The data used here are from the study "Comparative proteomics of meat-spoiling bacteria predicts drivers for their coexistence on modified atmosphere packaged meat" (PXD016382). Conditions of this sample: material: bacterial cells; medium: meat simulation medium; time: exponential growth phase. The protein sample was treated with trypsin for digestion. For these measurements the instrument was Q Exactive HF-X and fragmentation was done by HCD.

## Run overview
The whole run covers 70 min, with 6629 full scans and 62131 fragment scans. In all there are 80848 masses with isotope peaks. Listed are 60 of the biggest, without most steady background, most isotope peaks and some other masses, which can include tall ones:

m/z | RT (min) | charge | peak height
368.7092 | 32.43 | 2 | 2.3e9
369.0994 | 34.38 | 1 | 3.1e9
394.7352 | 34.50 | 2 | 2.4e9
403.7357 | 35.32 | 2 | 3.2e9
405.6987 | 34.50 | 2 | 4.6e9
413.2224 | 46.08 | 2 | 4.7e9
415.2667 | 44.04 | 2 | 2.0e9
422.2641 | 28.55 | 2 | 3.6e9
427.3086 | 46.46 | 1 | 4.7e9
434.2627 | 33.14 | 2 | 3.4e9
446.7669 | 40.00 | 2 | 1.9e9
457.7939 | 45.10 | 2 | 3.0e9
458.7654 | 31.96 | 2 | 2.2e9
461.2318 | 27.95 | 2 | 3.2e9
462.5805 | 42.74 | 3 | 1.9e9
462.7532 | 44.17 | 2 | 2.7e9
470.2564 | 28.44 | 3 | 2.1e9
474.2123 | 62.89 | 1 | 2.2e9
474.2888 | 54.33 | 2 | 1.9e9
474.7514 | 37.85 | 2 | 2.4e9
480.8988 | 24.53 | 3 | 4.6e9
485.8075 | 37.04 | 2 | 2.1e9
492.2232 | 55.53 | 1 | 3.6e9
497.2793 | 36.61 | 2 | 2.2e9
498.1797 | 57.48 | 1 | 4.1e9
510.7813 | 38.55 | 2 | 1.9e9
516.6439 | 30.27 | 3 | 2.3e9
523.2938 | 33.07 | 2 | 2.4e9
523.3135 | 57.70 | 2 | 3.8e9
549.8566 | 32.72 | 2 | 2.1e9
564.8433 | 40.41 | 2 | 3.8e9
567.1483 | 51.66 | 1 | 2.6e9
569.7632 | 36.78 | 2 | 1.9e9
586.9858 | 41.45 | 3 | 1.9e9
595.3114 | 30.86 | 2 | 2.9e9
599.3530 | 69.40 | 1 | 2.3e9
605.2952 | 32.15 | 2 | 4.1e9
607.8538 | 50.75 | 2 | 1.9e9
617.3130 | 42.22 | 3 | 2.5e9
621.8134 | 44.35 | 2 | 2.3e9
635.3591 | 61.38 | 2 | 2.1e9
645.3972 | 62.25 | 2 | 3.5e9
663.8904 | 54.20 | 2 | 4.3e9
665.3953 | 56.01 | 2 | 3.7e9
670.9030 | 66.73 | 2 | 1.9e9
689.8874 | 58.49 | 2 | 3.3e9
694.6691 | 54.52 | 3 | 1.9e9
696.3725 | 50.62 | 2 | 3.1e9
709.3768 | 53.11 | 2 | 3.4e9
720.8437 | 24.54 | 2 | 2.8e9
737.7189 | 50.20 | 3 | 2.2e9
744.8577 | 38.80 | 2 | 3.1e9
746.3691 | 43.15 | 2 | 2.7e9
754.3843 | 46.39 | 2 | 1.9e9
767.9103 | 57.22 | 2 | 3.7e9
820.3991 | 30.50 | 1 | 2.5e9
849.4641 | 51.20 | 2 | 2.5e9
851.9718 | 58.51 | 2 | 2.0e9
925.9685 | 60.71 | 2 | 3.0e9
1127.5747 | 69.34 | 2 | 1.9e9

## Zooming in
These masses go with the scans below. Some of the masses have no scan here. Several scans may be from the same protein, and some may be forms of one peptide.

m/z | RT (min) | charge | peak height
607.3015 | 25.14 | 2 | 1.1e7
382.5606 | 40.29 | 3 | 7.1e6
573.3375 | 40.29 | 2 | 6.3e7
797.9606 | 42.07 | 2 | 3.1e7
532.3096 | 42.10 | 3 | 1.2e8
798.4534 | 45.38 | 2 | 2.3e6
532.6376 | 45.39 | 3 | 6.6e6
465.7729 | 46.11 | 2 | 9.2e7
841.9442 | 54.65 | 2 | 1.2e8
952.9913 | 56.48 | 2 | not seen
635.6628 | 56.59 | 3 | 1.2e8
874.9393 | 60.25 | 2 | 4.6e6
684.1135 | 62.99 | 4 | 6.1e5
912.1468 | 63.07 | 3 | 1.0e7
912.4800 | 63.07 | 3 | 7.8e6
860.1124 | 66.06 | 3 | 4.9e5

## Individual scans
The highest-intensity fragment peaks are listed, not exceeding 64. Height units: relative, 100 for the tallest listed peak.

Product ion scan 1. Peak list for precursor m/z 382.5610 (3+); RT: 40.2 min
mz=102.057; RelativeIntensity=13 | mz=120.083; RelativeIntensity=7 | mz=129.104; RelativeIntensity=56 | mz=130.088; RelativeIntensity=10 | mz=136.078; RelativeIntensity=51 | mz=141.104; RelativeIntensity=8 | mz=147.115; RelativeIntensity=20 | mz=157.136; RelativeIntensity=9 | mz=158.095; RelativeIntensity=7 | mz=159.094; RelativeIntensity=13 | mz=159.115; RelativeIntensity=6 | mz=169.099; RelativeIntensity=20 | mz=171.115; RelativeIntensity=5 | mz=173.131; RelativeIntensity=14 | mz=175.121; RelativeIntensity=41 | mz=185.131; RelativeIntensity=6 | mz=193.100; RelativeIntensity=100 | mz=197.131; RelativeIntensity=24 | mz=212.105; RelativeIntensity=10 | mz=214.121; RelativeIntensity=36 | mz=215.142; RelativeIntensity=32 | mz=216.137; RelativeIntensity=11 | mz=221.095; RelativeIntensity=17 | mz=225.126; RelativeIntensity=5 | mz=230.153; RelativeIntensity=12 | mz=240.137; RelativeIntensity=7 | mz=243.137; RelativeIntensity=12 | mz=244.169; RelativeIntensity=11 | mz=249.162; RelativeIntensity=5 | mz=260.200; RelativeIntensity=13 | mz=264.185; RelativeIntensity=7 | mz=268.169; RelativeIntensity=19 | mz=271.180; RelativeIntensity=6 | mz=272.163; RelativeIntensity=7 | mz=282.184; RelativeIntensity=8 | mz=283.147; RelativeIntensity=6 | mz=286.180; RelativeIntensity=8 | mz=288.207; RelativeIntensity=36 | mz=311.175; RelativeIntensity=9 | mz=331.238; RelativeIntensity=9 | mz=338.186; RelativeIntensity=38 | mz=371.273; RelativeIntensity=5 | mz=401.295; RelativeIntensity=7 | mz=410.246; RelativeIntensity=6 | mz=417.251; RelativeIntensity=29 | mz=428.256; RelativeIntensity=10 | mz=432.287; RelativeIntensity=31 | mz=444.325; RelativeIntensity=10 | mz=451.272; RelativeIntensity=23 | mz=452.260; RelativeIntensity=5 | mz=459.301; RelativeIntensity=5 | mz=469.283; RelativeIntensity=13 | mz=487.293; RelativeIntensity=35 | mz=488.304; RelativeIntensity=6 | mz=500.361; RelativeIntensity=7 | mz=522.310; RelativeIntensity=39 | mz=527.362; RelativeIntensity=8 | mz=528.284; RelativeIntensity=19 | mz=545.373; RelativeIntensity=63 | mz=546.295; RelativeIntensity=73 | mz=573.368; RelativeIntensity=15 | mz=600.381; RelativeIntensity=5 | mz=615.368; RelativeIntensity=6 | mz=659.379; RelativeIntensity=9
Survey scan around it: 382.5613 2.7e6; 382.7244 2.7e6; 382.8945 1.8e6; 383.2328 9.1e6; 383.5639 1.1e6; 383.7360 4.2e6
Top candidate: SKTGLIEELR
How sure: 0.98
Ion assignments: 175.121 y1 | 288.207 y2 | 417.251 y3 | 546.295 y4 | 659.379 y5 | 216.137 b2 | 487.293 b5 | 600.381 b6 | 158.095 y1-NH3 | 271.180 y2-NH3 | 528.284 y4-H2O | 469.283 b5-H2O | 459.301 a5 | 272.163 internal TGL | 102.057 imm. E

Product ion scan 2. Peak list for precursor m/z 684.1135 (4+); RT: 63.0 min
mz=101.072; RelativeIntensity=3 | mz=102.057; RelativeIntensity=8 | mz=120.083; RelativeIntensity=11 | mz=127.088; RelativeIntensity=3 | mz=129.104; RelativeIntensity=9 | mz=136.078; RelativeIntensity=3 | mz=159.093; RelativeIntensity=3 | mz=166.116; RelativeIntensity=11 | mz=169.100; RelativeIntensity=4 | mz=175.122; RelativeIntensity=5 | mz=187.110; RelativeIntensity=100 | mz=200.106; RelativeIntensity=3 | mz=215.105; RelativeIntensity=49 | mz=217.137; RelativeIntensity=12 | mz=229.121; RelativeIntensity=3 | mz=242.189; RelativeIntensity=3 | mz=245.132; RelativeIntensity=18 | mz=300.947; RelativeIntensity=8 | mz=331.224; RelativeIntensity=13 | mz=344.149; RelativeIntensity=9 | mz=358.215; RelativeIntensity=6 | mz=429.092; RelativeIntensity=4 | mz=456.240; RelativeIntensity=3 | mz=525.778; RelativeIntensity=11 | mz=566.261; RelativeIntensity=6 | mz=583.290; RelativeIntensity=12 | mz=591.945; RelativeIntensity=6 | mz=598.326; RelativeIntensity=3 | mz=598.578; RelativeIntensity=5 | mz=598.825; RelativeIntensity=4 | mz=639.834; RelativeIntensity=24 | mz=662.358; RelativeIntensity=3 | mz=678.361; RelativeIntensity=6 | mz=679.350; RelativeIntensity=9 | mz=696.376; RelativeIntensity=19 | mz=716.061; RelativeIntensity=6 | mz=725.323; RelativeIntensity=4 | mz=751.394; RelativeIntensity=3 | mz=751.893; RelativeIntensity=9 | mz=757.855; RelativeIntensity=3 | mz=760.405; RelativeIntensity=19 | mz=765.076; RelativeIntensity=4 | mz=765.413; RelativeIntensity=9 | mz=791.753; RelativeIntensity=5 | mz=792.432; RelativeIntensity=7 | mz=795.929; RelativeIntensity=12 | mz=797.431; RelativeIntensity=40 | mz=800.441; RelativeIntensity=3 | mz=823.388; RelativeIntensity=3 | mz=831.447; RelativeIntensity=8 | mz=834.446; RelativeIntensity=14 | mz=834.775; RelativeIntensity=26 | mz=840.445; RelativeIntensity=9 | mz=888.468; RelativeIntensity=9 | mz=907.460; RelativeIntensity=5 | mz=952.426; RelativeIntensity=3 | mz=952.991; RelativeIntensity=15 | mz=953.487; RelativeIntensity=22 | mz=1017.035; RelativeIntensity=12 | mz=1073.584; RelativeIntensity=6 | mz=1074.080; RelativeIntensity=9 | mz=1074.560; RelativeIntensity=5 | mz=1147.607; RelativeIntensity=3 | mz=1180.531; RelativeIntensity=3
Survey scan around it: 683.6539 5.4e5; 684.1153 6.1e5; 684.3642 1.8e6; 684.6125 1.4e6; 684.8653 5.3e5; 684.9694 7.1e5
Top candidate: DVEPFLKENAAQIIDYVVENDRR
How sure: 0.99
Ion assignments: 175.122 y1 | 331.224 y2 | 166.116 y2^2 | 525.778 y8^2 | 583.290 y9^2 | 639.834 y10^2 | 696.376 y11^2 | 760.405 y12^2 | 795.929 y13^2 | 831.447 y14^2 | 888.468 y15^2 | 952.991 y16^2 | 1017.035 y17^2 | 678.361 y17^3 | 1073.584 y18^2 | 716.061 y18^3 | 765.076 y19^3 | 797.431 y20^3 | 598.326 y20^4 | 840.445 y21^3 | 215.105 b2 | 344.149 b3 | 751.394 y12-H2O^2 | 751.893 y12-NH3^2 | 187.110 a2 | 200.106 internal AQ | 217.137 internal PF-CO | 229.121 internal VE | 242.189 internal LK | 245.132 internal PF | 358.215 internal PFL | 101.072 imm. Q | 102.057 imm. E | 120.083 imm. F | 136.078 imm. Y | 598.578 y20^4 iso1 | 598.825 y20^4 iso2 | 765.413 y19^3 iso1 | 953.487 y16^2 iso1 | 1074.080 y18^2 iso1

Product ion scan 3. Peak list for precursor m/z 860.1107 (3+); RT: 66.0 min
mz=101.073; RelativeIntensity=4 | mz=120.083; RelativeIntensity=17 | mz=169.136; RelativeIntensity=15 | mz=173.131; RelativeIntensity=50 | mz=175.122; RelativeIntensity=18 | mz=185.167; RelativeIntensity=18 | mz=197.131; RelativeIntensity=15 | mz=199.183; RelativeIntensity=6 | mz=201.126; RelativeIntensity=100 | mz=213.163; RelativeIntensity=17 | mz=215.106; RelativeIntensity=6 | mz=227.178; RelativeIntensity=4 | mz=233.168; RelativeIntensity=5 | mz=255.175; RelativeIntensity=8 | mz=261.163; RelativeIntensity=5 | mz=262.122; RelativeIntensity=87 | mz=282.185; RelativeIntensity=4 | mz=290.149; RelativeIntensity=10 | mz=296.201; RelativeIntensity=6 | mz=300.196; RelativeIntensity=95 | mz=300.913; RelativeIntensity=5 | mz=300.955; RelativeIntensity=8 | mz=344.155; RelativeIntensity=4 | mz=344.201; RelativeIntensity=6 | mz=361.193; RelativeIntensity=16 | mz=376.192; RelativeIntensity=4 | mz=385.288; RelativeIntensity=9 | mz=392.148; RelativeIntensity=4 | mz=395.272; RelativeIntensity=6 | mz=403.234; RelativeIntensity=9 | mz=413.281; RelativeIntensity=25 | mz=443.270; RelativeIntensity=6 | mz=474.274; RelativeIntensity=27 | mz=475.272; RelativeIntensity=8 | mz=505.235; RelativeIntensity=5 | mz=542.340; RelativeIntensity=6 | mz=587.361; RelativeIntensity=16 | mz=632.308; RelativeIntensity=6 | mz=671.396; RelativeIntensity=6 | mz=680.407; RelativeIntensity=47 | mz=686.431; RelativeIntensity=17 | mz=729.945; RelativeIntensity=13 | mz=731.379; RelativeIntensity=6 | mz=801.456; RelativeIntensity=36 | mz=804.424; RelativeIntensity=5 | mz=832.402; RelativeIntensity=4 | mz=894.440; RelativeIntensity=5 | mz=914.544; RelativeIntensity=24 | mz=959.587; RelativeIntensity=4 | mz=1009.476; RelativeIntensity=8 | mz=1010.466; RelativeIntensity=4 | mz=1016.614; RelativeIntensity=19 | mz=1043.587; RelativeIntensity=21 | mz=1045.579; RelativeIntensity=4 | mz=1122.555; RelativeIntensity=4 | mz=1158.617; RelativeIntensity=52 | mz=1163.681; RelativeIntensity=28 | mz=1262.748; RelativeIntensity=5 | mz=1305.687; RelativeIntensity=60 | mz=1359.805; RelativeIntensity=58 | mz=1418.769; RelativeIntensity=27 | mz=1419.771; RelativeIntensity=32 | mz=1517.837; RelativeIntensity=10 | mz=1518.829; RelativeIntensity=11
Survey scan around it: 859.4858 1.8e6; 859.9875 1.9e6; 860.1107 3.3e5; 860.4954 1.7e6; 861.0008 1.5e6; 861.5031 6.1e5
Top candidate: DVEPFLKENAAQIIDYVVENDR via the M+1 peak
How sure: 0.60
Alternative assignments: DVEPFLKEN[+0.9840]AAQIIDYVVENDR, 0.05
Either deamidation, or the instrument picked a heavier isotope.
Ion assignments for the leading candidate: 175.122 y1 | 290.149 y2 | 632.308 y5 | 731.379 y6 | 894.440 y7 | 1009.476 y8 | 505.235 y8^2 | 1122.555 y9 | 215.106 b2 | 344.155 b3 | 101.073 imm. Q | 120.083 imm. F

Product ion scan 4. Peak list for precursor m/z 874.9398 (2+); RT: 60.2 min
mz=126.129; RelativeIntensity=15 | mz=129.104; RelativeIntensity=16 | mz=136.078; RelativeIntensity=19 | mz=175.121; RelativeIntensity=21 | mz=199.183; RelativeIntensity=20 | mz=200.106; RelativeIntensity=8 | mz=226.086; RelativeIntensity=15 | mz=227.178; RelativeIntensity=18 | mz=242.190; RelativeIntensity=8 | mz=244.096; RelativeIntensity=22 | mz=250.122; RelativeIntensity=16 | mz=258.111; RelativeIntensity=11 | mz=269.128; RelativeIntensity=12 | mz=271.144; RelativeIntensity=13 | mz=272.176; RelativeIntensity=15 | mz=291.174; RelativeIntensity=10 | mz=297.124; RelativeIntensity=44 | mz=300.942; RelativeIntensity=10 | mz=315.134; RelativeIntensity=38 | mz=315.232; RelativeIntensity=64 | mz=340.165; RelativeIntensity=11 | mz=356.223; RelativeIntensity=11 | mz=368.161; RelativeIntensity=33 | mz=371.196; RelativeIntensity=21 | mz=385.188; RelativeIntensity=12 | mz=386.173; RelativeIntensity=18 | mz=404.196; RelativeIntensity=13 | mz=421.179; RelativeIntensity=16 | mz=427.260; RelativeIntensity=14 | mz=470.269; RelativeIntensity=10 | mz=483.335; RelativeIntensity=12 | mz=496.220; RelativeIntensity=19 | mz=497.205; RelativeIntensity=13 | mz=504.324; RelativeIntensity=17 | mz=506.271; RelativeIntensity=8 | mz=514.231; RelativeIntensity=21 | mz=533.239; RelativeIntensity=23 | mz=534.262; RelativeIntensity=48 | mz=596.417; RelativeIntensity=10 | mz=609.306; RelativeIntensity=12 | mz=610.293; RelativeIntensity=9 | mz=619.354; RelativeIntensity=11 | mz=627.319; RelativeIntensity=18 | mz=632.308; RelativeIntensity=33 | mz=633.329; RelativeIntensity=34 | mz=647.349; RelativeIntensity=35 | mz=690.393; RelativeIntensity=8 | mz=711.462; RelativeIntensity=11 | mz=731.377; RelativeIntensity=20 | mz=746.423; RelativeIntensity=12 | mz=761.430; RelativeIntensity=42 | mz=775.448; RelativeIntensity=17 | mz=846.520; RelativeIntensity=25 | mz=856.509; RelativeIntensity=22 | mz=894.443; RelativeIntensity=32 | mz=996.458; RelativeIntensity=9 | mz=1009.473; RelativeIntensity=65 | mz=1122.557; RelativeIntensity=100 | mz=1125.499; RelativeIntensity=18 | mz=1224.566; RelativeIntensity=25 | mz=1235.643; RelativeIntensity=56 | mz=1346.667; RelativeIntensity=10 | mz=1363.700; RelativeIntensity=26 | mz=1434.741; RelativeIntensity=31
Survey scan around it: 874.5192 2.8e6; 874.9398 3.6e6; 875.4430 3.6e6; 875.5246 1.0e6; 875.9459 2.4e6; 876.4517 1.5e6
Top candidate: ENAAQIIDYVVENDR
How sure: 0.99
Ion assignments: 175.121 y1 | 404.196 y3 | 533.239 y4 | 632.308 y5 | 731.377 y6 | 894.443 y7 | 1009.473 y8 | 1122.557 y9 | 1235.643 y10 | 1363.700 y11 | 1434.741 y12 | 244.096 b2 | 315.134 b3 | 386.173 b4 | 514.231 b5 | 627.319 b6 | 1346.667 y11-NH3 | 226.086 b2-H2O | 297.124 b3-H2O | 368.161 b4-H2O | 496.220 b5-H2O | 497.205 b5-NH3 | 609.306 b6-H2O | 610.293 b6-NH3 | 200.106 internal AQ | 271.144 internal AAQ | 385.188 internal NAAQ | 470.269 internal QIID | 136.078 imm. Y
Probably mixed in: LIEAVVETDEELMMK (2+), giving 227.178 b2 | 356.223 b3 | 427.260 b4 | 1125.499 y9 | 1224.566 y10

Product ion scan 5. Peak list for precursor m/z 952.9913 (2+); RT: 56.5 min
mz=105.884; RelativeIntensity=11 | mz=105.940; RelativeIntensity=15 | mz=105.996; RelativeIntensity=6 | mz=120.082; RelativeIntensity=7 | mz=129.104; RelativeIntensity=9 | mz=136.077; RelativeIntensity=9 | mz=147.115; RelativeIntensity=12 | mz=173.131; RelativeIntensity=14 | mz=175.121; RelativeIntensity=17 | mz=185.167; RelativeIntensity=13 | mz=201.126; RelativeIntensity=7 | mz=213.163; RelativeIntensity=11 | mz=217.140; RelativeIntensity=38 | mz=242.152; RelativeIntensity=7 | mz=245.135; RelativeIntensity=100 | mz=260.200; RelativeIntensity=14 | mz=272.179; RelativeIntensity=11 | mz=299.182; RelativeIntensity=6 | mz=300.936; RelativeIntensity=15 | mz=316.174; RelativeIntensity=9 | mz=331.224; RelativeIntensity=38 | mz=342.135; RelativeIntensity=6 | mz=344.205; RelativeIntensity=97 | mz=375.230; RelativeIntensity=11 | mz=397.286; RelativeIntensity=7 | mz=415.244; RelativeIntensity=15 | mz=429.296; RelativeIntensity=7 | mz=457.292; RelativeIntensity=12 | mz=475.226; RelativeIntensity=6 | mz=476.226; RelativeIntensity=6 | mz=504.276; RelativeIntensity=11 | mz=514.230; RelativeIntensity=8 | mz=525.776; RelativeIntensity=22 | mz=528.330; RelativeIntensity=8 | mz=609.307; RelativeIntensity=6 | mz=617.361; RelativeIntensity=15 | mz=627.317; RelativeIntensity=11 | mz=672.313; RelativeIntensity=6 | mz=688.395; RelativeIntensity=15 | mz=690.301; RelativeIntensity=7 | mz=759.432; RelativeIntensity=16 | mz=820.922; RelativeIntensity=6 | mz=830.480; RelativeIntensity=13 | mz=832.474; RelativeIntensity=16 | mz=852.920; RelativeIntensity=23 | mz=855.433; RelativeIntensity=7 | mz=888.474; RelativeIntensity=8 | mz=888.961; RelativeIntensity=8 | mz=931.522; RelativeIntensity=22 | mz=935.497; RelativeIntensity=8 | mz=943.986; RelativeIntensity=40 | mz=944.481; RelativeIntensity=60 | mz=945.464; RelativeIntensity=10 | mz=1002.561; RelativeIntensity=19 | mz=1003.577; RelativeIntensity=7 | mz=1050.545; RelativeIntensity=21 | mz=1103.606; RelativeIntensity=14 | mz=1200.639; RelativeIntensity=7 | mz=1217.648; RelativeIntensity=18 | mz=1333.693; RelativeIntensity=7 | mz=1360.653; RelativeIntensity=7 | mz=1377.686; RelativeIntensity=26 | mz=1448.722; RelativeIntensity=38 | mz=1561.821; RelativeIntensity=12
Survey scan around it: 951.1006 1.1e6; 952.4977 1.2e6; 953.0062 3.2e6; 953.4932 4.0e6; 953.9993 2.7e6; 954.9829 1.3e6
Against scan 4, this peptide measures about 156.10 Da heavier. Recurring here: scan 4's b5, b6 and y1. Moved by the same mass: that scan's y7 to 1050.545 (y8 here).
Top candidate: ENAAQIIDYVVENDRR
How sure: 0.90
Ion assignments: 175.121 y1 | 331.224 y2 | 1050.545 y8 | 525.776 y8^2 | 888.474 y15^2 | 514.230 b5 | 627.317 b6 | 855.433 b8 | 672.313 y5-NH3 | 609.307 b6-H2O | 943.986 precursor-H2O^2 | 944.481 precursor-NH3^2 | 136.077 imm. Y

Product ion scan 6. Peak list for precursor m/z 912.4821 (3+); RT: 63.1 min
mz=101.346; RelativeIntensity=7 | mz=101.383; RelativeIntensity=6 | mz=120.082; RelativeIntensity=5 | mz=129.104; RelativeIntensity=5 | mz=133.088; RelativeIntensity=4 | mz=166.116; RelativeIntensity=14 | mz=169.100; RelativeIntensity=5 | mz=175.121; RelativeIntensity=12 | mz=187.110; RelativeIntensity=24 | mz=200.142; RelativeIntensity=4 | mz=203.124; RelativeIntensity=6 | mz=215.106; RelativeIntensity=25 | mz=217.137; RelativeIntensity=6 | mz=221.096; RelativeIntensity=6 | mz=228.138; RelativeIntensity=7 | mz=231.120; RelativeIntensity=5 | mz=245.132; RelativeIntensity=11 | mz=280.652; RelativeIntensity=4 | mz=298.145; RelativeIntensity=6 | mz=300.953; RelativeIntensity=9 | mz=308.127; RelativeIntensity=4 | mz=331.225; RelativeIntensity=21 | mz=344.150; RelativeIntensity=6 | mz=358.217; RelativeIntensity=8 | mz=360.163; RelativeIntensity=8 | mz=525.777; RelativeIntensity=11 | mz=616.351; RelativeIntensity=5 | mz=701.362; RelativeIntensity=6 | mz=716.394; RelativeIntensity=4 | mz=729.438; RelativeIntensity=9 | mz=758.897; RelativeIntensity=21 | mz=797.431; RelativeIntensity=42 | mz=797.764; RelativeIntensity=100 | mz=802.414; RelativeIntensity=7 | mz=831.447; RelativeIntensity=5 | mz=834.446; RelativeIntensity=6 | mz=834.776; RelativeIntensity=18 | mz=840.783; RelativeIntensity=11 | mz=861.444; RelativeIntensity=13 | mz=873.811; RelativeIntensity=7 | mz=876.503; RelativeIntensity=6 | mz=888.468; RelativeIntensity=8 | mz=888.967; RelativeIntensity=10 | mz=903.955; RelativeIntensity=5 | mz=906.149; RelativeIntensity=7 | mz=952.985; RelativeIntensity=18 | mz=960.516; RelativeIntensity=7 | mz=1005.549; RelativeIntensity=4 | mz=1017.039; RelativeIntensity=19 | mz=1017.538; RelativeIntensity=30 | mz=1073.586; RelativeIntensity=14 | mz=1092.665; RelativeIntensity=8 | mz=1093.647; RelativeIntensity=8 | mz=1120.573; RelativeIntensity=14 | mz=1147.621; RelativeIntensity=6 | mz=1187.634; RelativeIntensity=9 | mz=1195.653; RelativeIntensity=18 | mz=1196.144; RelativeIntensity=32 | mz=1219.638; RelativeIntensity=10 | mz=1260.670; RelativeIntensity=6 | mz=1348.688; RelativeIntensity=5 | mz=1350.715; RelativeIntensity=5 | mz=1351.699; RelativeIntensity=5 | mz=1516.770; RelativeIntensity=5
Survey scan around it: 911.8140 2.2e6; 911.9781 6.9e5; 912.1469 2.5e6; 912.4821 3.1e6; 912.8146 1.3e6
Top candidate: DVEPFLKENAAQIIDYVVENDRR via the M+2 peak
How sure: 0.99
Ion assignments: 175.121 y1 | 331.225 y2 | 166.116 y2^2 | 280.652 y4^2 | 525.777 y8^2 | 831.447 y14^2 | 888.468 y15^2 | 952.985 y16^2 | 1017.039 y17^2 | 1073.586 y18^2 | 1195.653 y20^2 | 797.431 y20^3 | 215.106 b2 | 344.150 b3 | 701.362 b6 | 187.110 a2 | 358.217 internal PFL | 120.082 imm. F | 797.764 y20^3 iso1 | 888.967 y15^2 iso1 | 1017.538 y17^2 iso1

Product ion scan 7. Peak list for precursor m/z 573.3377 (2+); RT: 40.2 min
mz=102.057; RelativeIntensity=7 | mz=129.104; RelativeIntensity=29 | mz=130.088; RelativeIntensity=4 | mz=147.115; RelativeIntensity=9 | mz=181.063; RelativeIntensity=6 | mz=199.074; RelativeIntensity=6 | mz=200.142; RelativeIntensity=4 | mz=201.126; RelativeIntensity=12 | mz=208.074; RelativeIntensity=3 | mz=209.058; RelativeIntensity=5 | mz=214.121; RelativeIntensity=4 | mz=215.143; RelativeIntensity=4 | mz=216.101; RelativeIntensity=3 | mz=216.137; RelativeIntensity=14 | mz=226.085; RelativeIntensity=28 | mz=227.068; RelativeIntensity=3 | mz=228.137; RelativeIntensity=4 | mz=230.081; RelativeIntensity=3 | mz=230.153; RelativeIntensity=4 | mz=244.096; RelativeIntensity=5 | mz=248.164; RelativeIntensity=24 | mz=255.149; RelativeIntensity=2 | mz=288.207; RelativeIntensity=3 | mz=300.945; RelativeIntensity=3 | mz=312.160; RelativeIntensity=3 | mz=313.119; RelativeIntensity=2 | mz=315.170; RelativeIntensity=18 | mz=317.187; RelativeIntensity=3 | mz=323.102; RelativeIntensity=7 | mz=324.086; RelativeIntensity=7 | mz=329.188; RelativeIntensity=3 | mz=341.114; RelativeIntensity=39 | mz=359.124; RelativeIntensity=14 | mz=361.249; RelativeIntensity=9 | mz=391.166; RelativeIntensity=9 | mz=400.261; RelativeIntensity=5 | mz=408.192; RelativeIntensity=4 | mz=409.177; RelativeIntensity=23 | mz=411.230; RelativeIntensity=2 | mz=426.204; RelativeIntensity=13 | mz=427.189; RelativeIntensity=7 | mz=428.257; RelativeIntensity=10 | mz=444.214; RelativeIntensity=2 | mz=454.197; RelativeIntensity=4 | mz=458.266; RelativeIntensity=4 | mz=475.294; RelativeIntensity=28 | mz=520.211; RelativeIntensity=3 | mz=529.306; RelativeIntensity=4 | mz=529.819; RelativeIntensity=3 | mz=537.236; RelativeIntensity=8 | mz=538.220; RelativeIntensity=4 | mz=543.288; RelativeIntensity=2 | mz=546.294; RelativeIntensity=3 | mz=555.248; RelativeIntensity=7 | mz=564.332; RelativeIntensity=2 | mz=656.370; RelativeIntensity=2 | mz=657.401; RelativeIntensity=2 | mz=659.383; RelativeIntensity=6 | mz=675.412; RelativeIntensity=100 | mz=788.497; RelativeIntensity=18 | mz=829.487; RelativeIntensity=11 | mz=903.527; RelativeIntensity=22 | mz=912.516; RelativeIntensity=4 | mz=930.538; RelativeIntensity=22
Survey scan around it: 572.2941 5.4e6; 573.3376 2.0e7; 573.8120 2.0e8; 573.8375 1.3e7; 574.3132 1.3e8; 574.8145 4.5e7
Same neutral mass as scan 1, at another charge and at about the same time. Shared peaks include that scan's b2, y2, y4 and y5.
Top candidate: SKTGLIEELR
How sure: 0.90
Ion assignments: 288.207 y2 | 546.294 y4 | 659.383 y5 | 829.487 y7 | 930.538 y8 | 529.819 y9^2 | 216.137 b2 | 317.187 b3 | 564.332 precursor-H2O^2 | 102.057 imm. E
Probably mixed in: ENDITVNITK (2+), giving 147.115 y1 | 244.096 b2 | 248.164 y2 | 359.124 b3 | 361.249 y3 | 475.294 y4 | 675.412 y6 | 788.497 y7 | 903.527 y8

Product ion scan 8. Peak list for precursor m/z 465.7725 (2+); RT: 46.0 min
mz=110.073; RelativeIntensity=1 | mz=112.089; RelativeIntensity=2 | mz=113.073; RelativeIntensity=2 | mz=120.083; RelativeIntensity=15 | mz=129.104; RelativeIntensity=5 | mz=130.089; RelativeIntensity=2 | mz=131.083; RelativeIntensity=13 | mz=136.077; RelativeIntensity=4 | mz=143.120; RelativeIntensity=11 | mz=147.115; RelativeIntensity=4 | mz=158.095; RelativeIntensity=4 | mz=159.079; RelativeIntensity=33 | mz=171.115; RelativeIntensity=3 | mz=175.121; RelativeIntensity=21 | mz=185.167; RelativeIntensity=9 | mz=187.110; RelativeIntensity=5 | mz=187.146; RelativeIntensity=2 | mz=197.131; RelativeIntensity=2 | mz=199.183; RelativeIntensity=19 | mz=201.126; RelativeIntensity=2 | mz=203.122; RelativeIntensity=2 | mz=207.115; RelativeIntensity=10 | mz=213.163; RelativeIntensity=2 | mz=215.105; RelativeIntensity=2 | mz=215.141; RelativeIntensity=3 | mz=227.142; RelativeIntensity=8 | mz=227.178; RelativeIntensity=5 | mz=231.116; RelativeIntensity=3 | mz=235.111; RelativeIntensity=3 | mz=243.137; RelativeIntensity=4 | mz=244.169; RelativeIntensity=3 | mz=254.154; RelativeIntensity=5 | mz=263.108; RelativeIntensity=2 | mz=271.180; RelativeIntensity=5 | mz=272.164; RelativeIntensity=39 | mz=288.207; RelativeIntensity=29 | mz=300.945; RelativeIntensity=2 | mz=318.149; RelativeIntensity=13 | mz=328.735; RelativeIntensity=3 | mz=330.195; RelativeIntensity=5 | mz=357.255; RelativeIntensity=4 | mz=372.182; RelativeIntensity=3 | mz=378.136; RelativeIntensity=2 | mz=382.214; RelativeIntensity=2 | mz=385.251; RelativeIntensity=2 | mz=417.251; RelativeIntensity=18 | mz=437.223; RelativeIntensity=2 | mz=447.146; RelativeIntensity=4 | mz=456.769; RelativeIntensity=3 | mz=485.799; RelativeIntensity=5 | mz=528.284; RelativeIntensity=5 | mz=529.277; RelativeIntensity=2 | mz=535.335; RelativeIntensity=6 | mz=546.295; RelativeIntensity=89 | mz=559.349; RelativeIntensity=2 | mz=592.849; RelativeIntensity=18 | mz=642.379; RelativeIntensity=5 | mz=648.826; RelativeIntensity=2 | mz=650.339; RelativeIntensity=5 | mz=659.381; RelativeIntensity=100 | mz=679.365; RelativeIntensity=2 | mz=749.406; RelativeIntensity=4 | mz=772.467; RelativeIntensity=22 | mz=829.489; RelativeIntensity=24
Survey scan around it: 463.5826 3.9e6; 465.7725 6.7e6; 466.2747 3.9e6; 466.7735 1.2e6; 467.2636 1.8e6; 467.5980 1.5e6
Relative to scan 7, the neutral mass is about 215.13 Da lighter. Shared peaks include scan 7's y2, y4, y5 and y7.
Top candidate: TGLIEELR
How sure: 0.99
Ion assignments: 175.121 y1 | 288.207 y2 | 417.251 y3 | 546.295 y4 | 659.381 y5 | 330.195 y5^2 | 772.467 y6 | 829.489 y7 | 159.079 b2 | 272.164 b3 | 385.251 b4 | 158.095 y1-NH3 | 271.180 y2-NH3 | 528.284 y4-H2O | 254.154 b3-H2O | 131.083 a2 | 244.169 a3 | 357.255 a4 | 456.769 precursor-H2O^2 | 143.120 internal GL-CO | 171.115 internal GL | 199.183 internal LI-CO | 215.141 internal IE-CO | 227.178 internal LI | 243.137 internal IE | 372.182 internal IEE | 112.089 imm. R-NH3

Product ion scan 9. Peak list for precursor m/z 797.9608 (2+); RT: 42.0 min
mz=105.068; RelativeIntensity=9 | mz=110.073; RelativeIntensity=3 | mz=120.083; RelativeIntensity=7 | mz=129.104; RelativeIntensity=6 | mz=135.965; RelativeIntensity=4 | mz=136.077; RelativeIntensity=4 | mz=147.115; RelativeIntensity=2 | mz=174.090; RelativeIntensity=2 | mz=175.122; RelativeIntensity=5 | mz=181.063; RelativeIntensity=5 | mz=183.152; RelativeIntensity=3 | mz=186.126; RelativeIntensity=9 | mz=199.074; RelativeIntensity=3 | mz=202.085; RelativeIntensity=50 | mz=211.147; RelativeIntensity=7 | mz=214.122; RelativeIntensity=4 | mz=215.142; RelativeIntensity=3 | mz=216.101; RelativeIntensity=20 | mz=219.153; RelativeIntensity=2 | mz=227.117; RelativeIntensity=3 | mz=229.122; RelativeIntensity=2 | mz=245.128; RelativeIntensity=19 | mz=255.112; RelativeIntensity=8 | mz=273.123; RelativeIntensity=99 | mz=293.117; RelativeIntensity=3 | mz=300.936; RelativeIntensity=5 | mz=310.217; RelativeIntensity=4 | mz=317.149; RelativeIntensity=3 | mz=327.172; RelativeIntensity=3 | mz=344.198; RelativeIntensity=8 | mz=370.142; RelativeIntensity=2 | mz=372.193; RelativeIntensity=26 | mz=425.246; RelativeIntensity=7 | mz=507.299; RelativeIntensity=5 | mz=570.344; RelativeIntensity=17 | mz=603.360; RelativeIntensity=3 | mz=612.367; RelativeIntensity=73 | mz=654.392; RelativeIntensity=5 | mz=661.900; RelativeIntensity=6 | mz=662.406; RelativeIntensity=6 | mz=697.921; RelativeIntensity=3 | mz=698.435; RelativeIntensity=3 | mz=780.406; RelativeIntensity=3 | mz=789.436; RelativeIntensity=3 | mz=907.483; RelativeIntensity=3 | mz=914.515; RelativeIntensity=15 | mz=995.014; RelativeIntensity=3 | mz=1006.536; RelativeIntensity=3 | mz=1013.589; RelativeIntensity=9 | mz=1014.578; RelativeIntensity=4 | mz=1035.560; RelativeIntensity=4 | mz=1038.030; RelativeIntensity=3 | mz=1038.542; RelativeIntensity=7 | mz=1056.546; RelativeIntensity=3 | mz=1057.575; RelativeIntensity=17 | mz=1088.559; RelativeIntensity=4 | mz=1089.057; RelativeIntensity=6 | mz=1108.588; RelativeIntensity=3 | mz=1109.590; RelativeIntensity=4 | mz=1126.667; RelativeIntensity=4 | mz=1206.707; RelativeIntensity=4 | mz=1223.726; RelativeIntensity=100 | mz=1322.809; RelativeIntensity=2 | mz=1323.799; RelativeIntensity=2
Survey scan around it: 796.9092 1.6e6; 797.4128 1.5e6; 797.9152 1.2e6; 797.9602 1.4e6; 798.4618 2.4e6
Top candidate: NSAVPLVDTKPLNAR
How sure: 0.99
Ion assignments: 175.122 y1 | 570.344 y5 | 698.435 y6 | 914.515 y8 | 1013.589 y9 | 507.299 y9^2 | 1126.667 y10 | 1223.726 y11 | 612.367 y11^2 | 1322.809 y12 | 661.900 y12^2 | 202.085 b2 | 273.123 b3 | 372.193 b4 | 1206.707 y11-NH3 | 603.360 y11-H2O^2 | 255.112 b3-H2O | 174.090 a2 | 245.128 a3 | 344.198 a4 | 183.152 internal PL-CO | 211.147 internal PL | 310.217 internal VPL | 425.246 internal PLVD | 654.392 internal PLVDTK | 662.406 y12^2 iso1

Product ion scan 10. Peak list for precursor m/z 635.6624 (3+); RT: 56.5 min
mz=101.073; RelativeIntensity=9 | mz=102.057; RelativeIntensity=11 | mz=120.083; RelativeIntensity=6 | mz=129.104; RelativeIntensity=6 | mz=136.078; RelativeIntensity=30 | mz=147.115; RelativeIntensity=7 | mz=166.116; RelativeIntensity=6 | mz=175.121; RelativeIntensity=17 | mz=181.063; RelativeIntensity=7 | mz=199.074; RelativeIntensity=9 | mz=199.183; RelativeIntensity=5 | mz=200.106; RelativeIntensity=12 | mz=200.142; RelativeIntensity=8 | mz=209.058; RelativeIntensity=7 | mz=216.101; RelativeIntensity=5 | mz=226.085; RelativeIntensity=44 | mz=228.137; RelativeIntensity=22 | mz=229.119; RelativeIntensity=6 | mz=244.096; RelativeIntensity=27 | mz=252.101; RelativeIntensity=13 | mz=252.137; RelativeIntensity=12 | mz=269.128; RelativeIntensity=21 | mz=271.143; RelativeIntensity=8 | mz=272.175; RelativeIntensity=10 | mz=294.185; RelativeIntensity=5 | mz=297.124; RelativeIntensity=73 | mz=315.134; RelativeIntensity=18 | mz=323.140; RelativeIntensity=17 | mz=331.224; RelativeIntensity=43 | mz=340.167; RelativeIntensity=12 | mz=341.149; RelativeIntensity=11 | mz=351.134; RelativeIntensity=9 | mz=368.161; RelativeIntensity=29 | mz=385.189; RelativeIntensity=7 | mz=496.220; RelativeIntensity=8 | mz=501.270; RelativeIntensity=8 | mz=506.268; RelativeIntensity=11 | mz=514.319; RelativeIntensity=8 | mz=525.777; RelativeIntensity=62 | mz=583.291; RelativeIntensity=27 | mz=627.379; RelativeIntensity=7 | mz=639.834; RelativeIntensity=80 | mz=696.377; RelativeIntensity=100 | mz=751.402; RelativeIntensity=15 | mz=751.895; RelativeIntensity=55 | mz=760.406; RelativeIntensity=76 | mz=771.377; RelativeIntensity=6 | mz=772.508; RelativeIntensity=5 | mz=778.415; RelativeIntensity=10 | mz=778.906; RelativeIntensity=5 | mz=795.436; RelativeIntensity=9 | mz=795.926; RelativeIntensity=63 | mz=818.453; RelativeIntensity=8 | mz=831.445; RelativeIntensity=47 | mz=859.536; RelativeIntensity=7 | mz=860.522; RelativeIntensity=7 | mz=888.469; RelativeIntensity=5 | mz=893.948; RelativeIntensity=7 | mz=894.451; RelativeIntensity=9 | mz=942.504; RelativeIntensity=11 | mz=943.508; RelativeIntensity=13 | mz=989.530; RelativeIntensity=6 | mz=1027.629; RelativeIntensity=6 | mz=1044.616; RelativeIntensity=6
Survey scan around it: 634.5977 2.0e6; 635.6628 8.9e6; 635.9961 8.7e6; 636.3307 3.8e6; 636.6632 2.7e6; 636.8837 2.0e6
The same neutral mass as scan 5, at another charge and at about the same time. The peaks in common include scan 5's y1, y2, y8^2 and y15^2.
Top candidate: ENAAQIIDYVVENDRR
How sure: 0.99
Ion assignments: 175.121 y1 | 331.224 y2 | 166.116 y2^2 | 525.777 y8^2 | 583.291 y9^2 | 639.834 y10^2 | 696.377 y11^2 | 760.406 y12^2 | 795.926 y13^2 | 831.445 y14^2 | 888.469 y15^2 | 244.096 b2 | 315.134 b3 | 751.402 y12-H2O^2 | 751.895 y12-NH3^2 | 226.085 b2-H2O | 297.124 b3-H2O | 368.161 b4-H2O | 496.220 b5-H2O | 102.057 a1 | 216.101 a2 | 200.106 internal AQ | 229.119 internal ID | 271.143 internal AAQ | 385.189 internal NAAQ | 101.073 imm. Q | 136.078 imm. Y

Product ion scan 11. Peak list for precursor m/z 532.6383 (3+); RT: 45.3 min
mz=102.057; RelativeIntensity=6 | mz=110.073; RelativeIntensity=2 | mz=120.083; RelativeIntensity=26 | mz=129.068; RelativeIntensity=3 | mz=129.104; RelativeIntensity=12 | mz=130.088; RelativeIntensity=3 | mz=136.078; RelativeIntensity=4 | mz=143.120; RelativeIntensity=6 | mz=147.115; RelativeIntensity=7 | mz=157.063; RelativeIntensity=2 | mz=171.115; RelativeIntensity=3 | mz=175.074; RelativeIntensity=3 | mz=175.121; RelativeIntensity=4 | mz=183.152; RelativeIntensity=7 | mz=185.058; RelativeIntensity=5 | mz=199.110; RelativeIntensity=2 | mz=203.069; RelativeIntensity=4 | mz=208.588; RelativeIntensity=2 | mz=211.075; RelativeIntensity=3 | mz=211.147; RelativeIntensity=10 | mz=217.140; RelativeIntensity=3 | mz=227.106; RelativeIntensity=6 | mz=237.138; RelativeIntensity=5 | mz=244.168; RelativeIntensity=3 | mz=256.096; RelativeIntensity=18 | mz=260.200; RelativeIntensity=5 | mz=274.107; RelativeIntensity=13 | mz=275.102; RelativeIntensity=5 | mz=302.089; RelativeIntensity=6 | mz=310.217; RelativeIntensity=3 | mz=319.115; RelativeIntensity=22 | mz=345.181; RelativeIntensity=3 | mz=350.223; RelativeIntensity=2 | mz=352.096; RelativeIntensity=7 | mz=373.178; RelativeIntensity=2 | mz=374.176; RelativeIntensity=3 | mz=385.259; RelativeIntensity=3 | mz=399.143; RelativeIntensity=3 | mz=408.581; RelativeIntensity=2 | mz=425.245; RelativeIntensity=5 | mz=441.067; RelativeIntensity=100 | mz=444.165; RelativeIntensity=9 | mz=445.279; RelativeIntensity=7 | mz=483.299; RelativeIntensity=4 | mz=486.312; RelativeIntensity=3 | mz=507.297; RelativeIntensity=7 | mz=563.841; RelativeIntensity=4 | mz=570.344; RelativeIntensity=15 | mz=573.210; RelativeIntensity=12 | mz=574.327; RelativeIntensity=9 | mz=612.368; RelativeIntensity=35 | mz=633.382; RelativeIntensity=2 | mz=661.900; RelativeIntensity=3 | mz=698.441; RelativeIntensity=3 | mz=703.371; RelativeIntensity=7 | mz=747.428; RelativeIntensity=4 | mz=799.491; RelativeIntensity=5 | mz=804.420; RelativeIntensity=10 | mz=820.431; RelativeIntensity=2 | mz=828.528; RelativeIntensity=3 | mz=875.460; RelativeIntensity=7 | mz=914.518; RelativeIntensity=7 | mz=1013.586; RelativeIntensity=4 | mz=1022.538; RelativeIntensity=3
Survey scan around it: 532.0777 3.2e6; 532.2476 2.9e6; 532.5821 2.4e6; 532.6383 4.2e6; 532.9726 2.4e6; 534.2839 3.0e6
Compared with scan 9, the neutral mass is about 0.99 Da heavier. Shared peaks include that scan's y1, y5, y6, y8, y9, y9^2, y11^2 and y12^2. Shifted by that mass: scan 9's b2 to 203.069, b3 to 274.107, b4 to 373.178.
Top candidate: N[+0.9840]SAVPLVDTKPLNAR
How sure: 0.98
Ion assignments: 175.121 y1 | 570.344 y5 | 698.441 y6 | 799.491 y7 | 914.518 y8 | 1013.586 y9 | 507.297 y9^2 | 563.841 y10^2 | 612.368 y11^2 | 661.900 y12^2 | 203.069 b2 | 274.107 b3 | 373.178 b4 | 185.058 b2-H2O | 256.096 b3-H2O | 175.074 a2 | 345.181 a4 | 310.217 internal VPL | 425.245 internal PLVD

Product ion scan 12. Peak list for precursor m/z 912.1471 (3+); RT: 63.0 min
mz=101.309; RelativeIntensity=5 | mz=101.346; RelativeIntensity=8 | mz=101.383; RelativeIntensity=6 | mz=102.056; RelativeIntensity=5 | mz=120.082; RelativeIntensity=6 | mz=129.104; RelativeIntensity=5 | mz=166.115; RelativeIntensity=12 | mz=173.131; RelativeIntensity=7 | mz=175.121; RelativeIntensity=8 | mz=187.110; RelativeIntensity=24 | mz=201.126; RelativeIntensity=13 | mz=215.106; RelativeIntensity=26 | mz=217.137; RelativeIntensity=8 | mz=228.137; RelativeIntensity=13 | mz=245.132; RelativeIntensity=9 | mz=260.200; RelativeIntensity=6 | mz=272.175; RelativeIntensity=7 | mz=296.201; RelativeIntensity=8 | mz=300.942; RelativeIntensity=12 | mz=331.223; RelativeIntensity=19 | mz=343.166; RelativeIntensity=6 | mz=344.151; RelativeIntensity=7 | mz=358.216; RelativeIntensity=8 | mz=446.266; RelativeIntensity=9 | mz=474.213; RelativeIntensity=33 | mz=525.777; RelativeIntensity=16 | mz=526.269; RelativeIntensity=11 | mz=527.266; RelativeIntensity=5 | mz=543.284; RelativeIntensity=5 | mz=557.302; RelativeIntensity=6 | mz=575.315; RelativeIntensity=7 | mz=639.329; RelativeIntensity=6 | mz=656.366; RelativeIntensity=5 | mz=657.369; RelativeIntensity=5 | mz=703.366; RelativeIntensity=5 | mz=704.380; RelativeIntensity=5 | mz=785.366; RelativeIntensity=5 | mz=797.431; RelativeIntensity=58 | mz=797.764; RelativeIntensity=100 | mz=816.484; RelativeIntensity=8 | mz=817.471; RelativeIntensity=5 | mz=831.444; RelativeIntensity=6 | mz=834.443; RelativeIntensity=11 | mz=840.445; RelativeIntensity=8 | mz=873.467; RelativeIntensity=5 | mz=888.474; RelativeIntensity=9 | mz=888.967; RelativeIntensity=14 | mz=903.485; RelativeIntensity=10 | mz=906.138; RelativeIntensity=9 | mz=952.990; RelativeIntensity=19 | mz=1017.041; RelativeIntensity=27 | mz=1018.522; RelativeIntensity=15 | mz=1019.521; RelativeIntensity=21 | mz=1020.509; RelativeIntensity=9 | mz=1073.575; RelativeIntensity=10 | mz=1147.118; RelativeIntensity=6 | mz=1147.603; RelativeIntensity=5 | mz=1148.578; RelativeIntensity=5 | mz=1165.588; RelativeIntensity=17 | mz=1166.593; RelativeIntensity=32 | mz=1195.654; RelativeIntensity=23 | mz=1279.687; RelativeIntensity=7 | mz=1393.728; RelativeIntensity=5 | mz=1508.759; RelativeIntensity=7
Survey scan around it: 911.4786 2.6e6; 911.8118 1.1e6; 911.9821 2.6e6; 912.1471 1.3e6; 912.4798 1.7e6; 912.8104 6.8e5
Top candidate: DVEPFLKENAAQIIDYVVENDRR via the M+1 peak
How sure: 0.90
Ion assignments: 175.121 y1 | 331.223 y2 | 166.115 y2^2 | 525.777 y8^2 | 1165.588 y9 | 831.444 y14^2 | 888.474 y15^2 | 952.990 y16^2 | 1017.041 y17^2 | 1073.575 y18^2 | 1147.118 y19^2 | 1195.654 y20^2 | 797.431 y20^3 | 840.445 y21^3 | 873.467 y22^3 | 215.106 b2 | 344.151 b3 | 187.110 a2 | 906.138 precursor-NH3^3 | 343.166 internal VEN | 358.216 internal PFL | 102.056 imm. E | 120.082 imm. F | 797.764 y20^3 iso1 | 1166.593 y9 iso1

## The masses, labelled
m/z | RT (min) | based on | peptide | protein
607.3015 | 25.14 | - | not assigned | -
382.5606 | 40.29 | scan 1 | SKTGLIEELR | dapD
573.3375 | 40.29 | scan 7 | SKTGLIEELR | dapD
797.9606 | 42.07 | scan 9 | NSAVPLVDTKPLNAR | dapD
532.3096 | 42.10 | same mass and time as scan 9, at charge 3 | NSAVPLVDTKPLNAR | dapD
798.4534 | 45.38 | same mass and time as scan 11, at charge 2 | N[+0.9840]SAVPLVDTKPLNAR | dapD
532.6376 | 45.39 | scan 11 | N[+0.9840]SAVPLVDTKPLNAR | dapD
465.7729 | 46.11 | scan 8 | TGLIEELR | dapD
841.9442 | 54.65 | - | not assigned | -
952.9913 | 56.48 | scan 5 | ENAAQIIDYVVENDRR | dapD
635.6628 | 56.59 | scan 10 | ENAAQIIDYVVENDRR | dapD
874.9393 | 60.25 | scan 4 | ENAAQIIDYVVENDR | dapD
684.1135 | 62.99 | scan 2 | DVEPFLKENAAQIIDYVVENDRR | dapD
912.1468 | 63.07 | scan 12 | DVEPFLKENAAQIIDYVVENDRR via the M+1 peak | dapD
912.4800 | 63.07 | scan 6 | DVEPFLKENAAQIIDYVVENDRR via the M+2 peak | dapD
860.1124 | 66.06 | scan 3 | DVEPFLKENAAQIIDYVVENDR via the M+1 peak (uncertain) | dapD, if the peptide is right

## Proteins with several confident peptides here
- Scans 1, 2, 4, 5, 6, 7, 8, 9, 10, 11 and 12: 6 peptides of 2,3,4,5-tetrahydropyridine-2,6-dicarboxylate N-acetyltransferase (dapD, A0AAW9JUV0). These scans cover residues 53-90 and 222-231 of its 233 residues. Scan 3 may belong here too.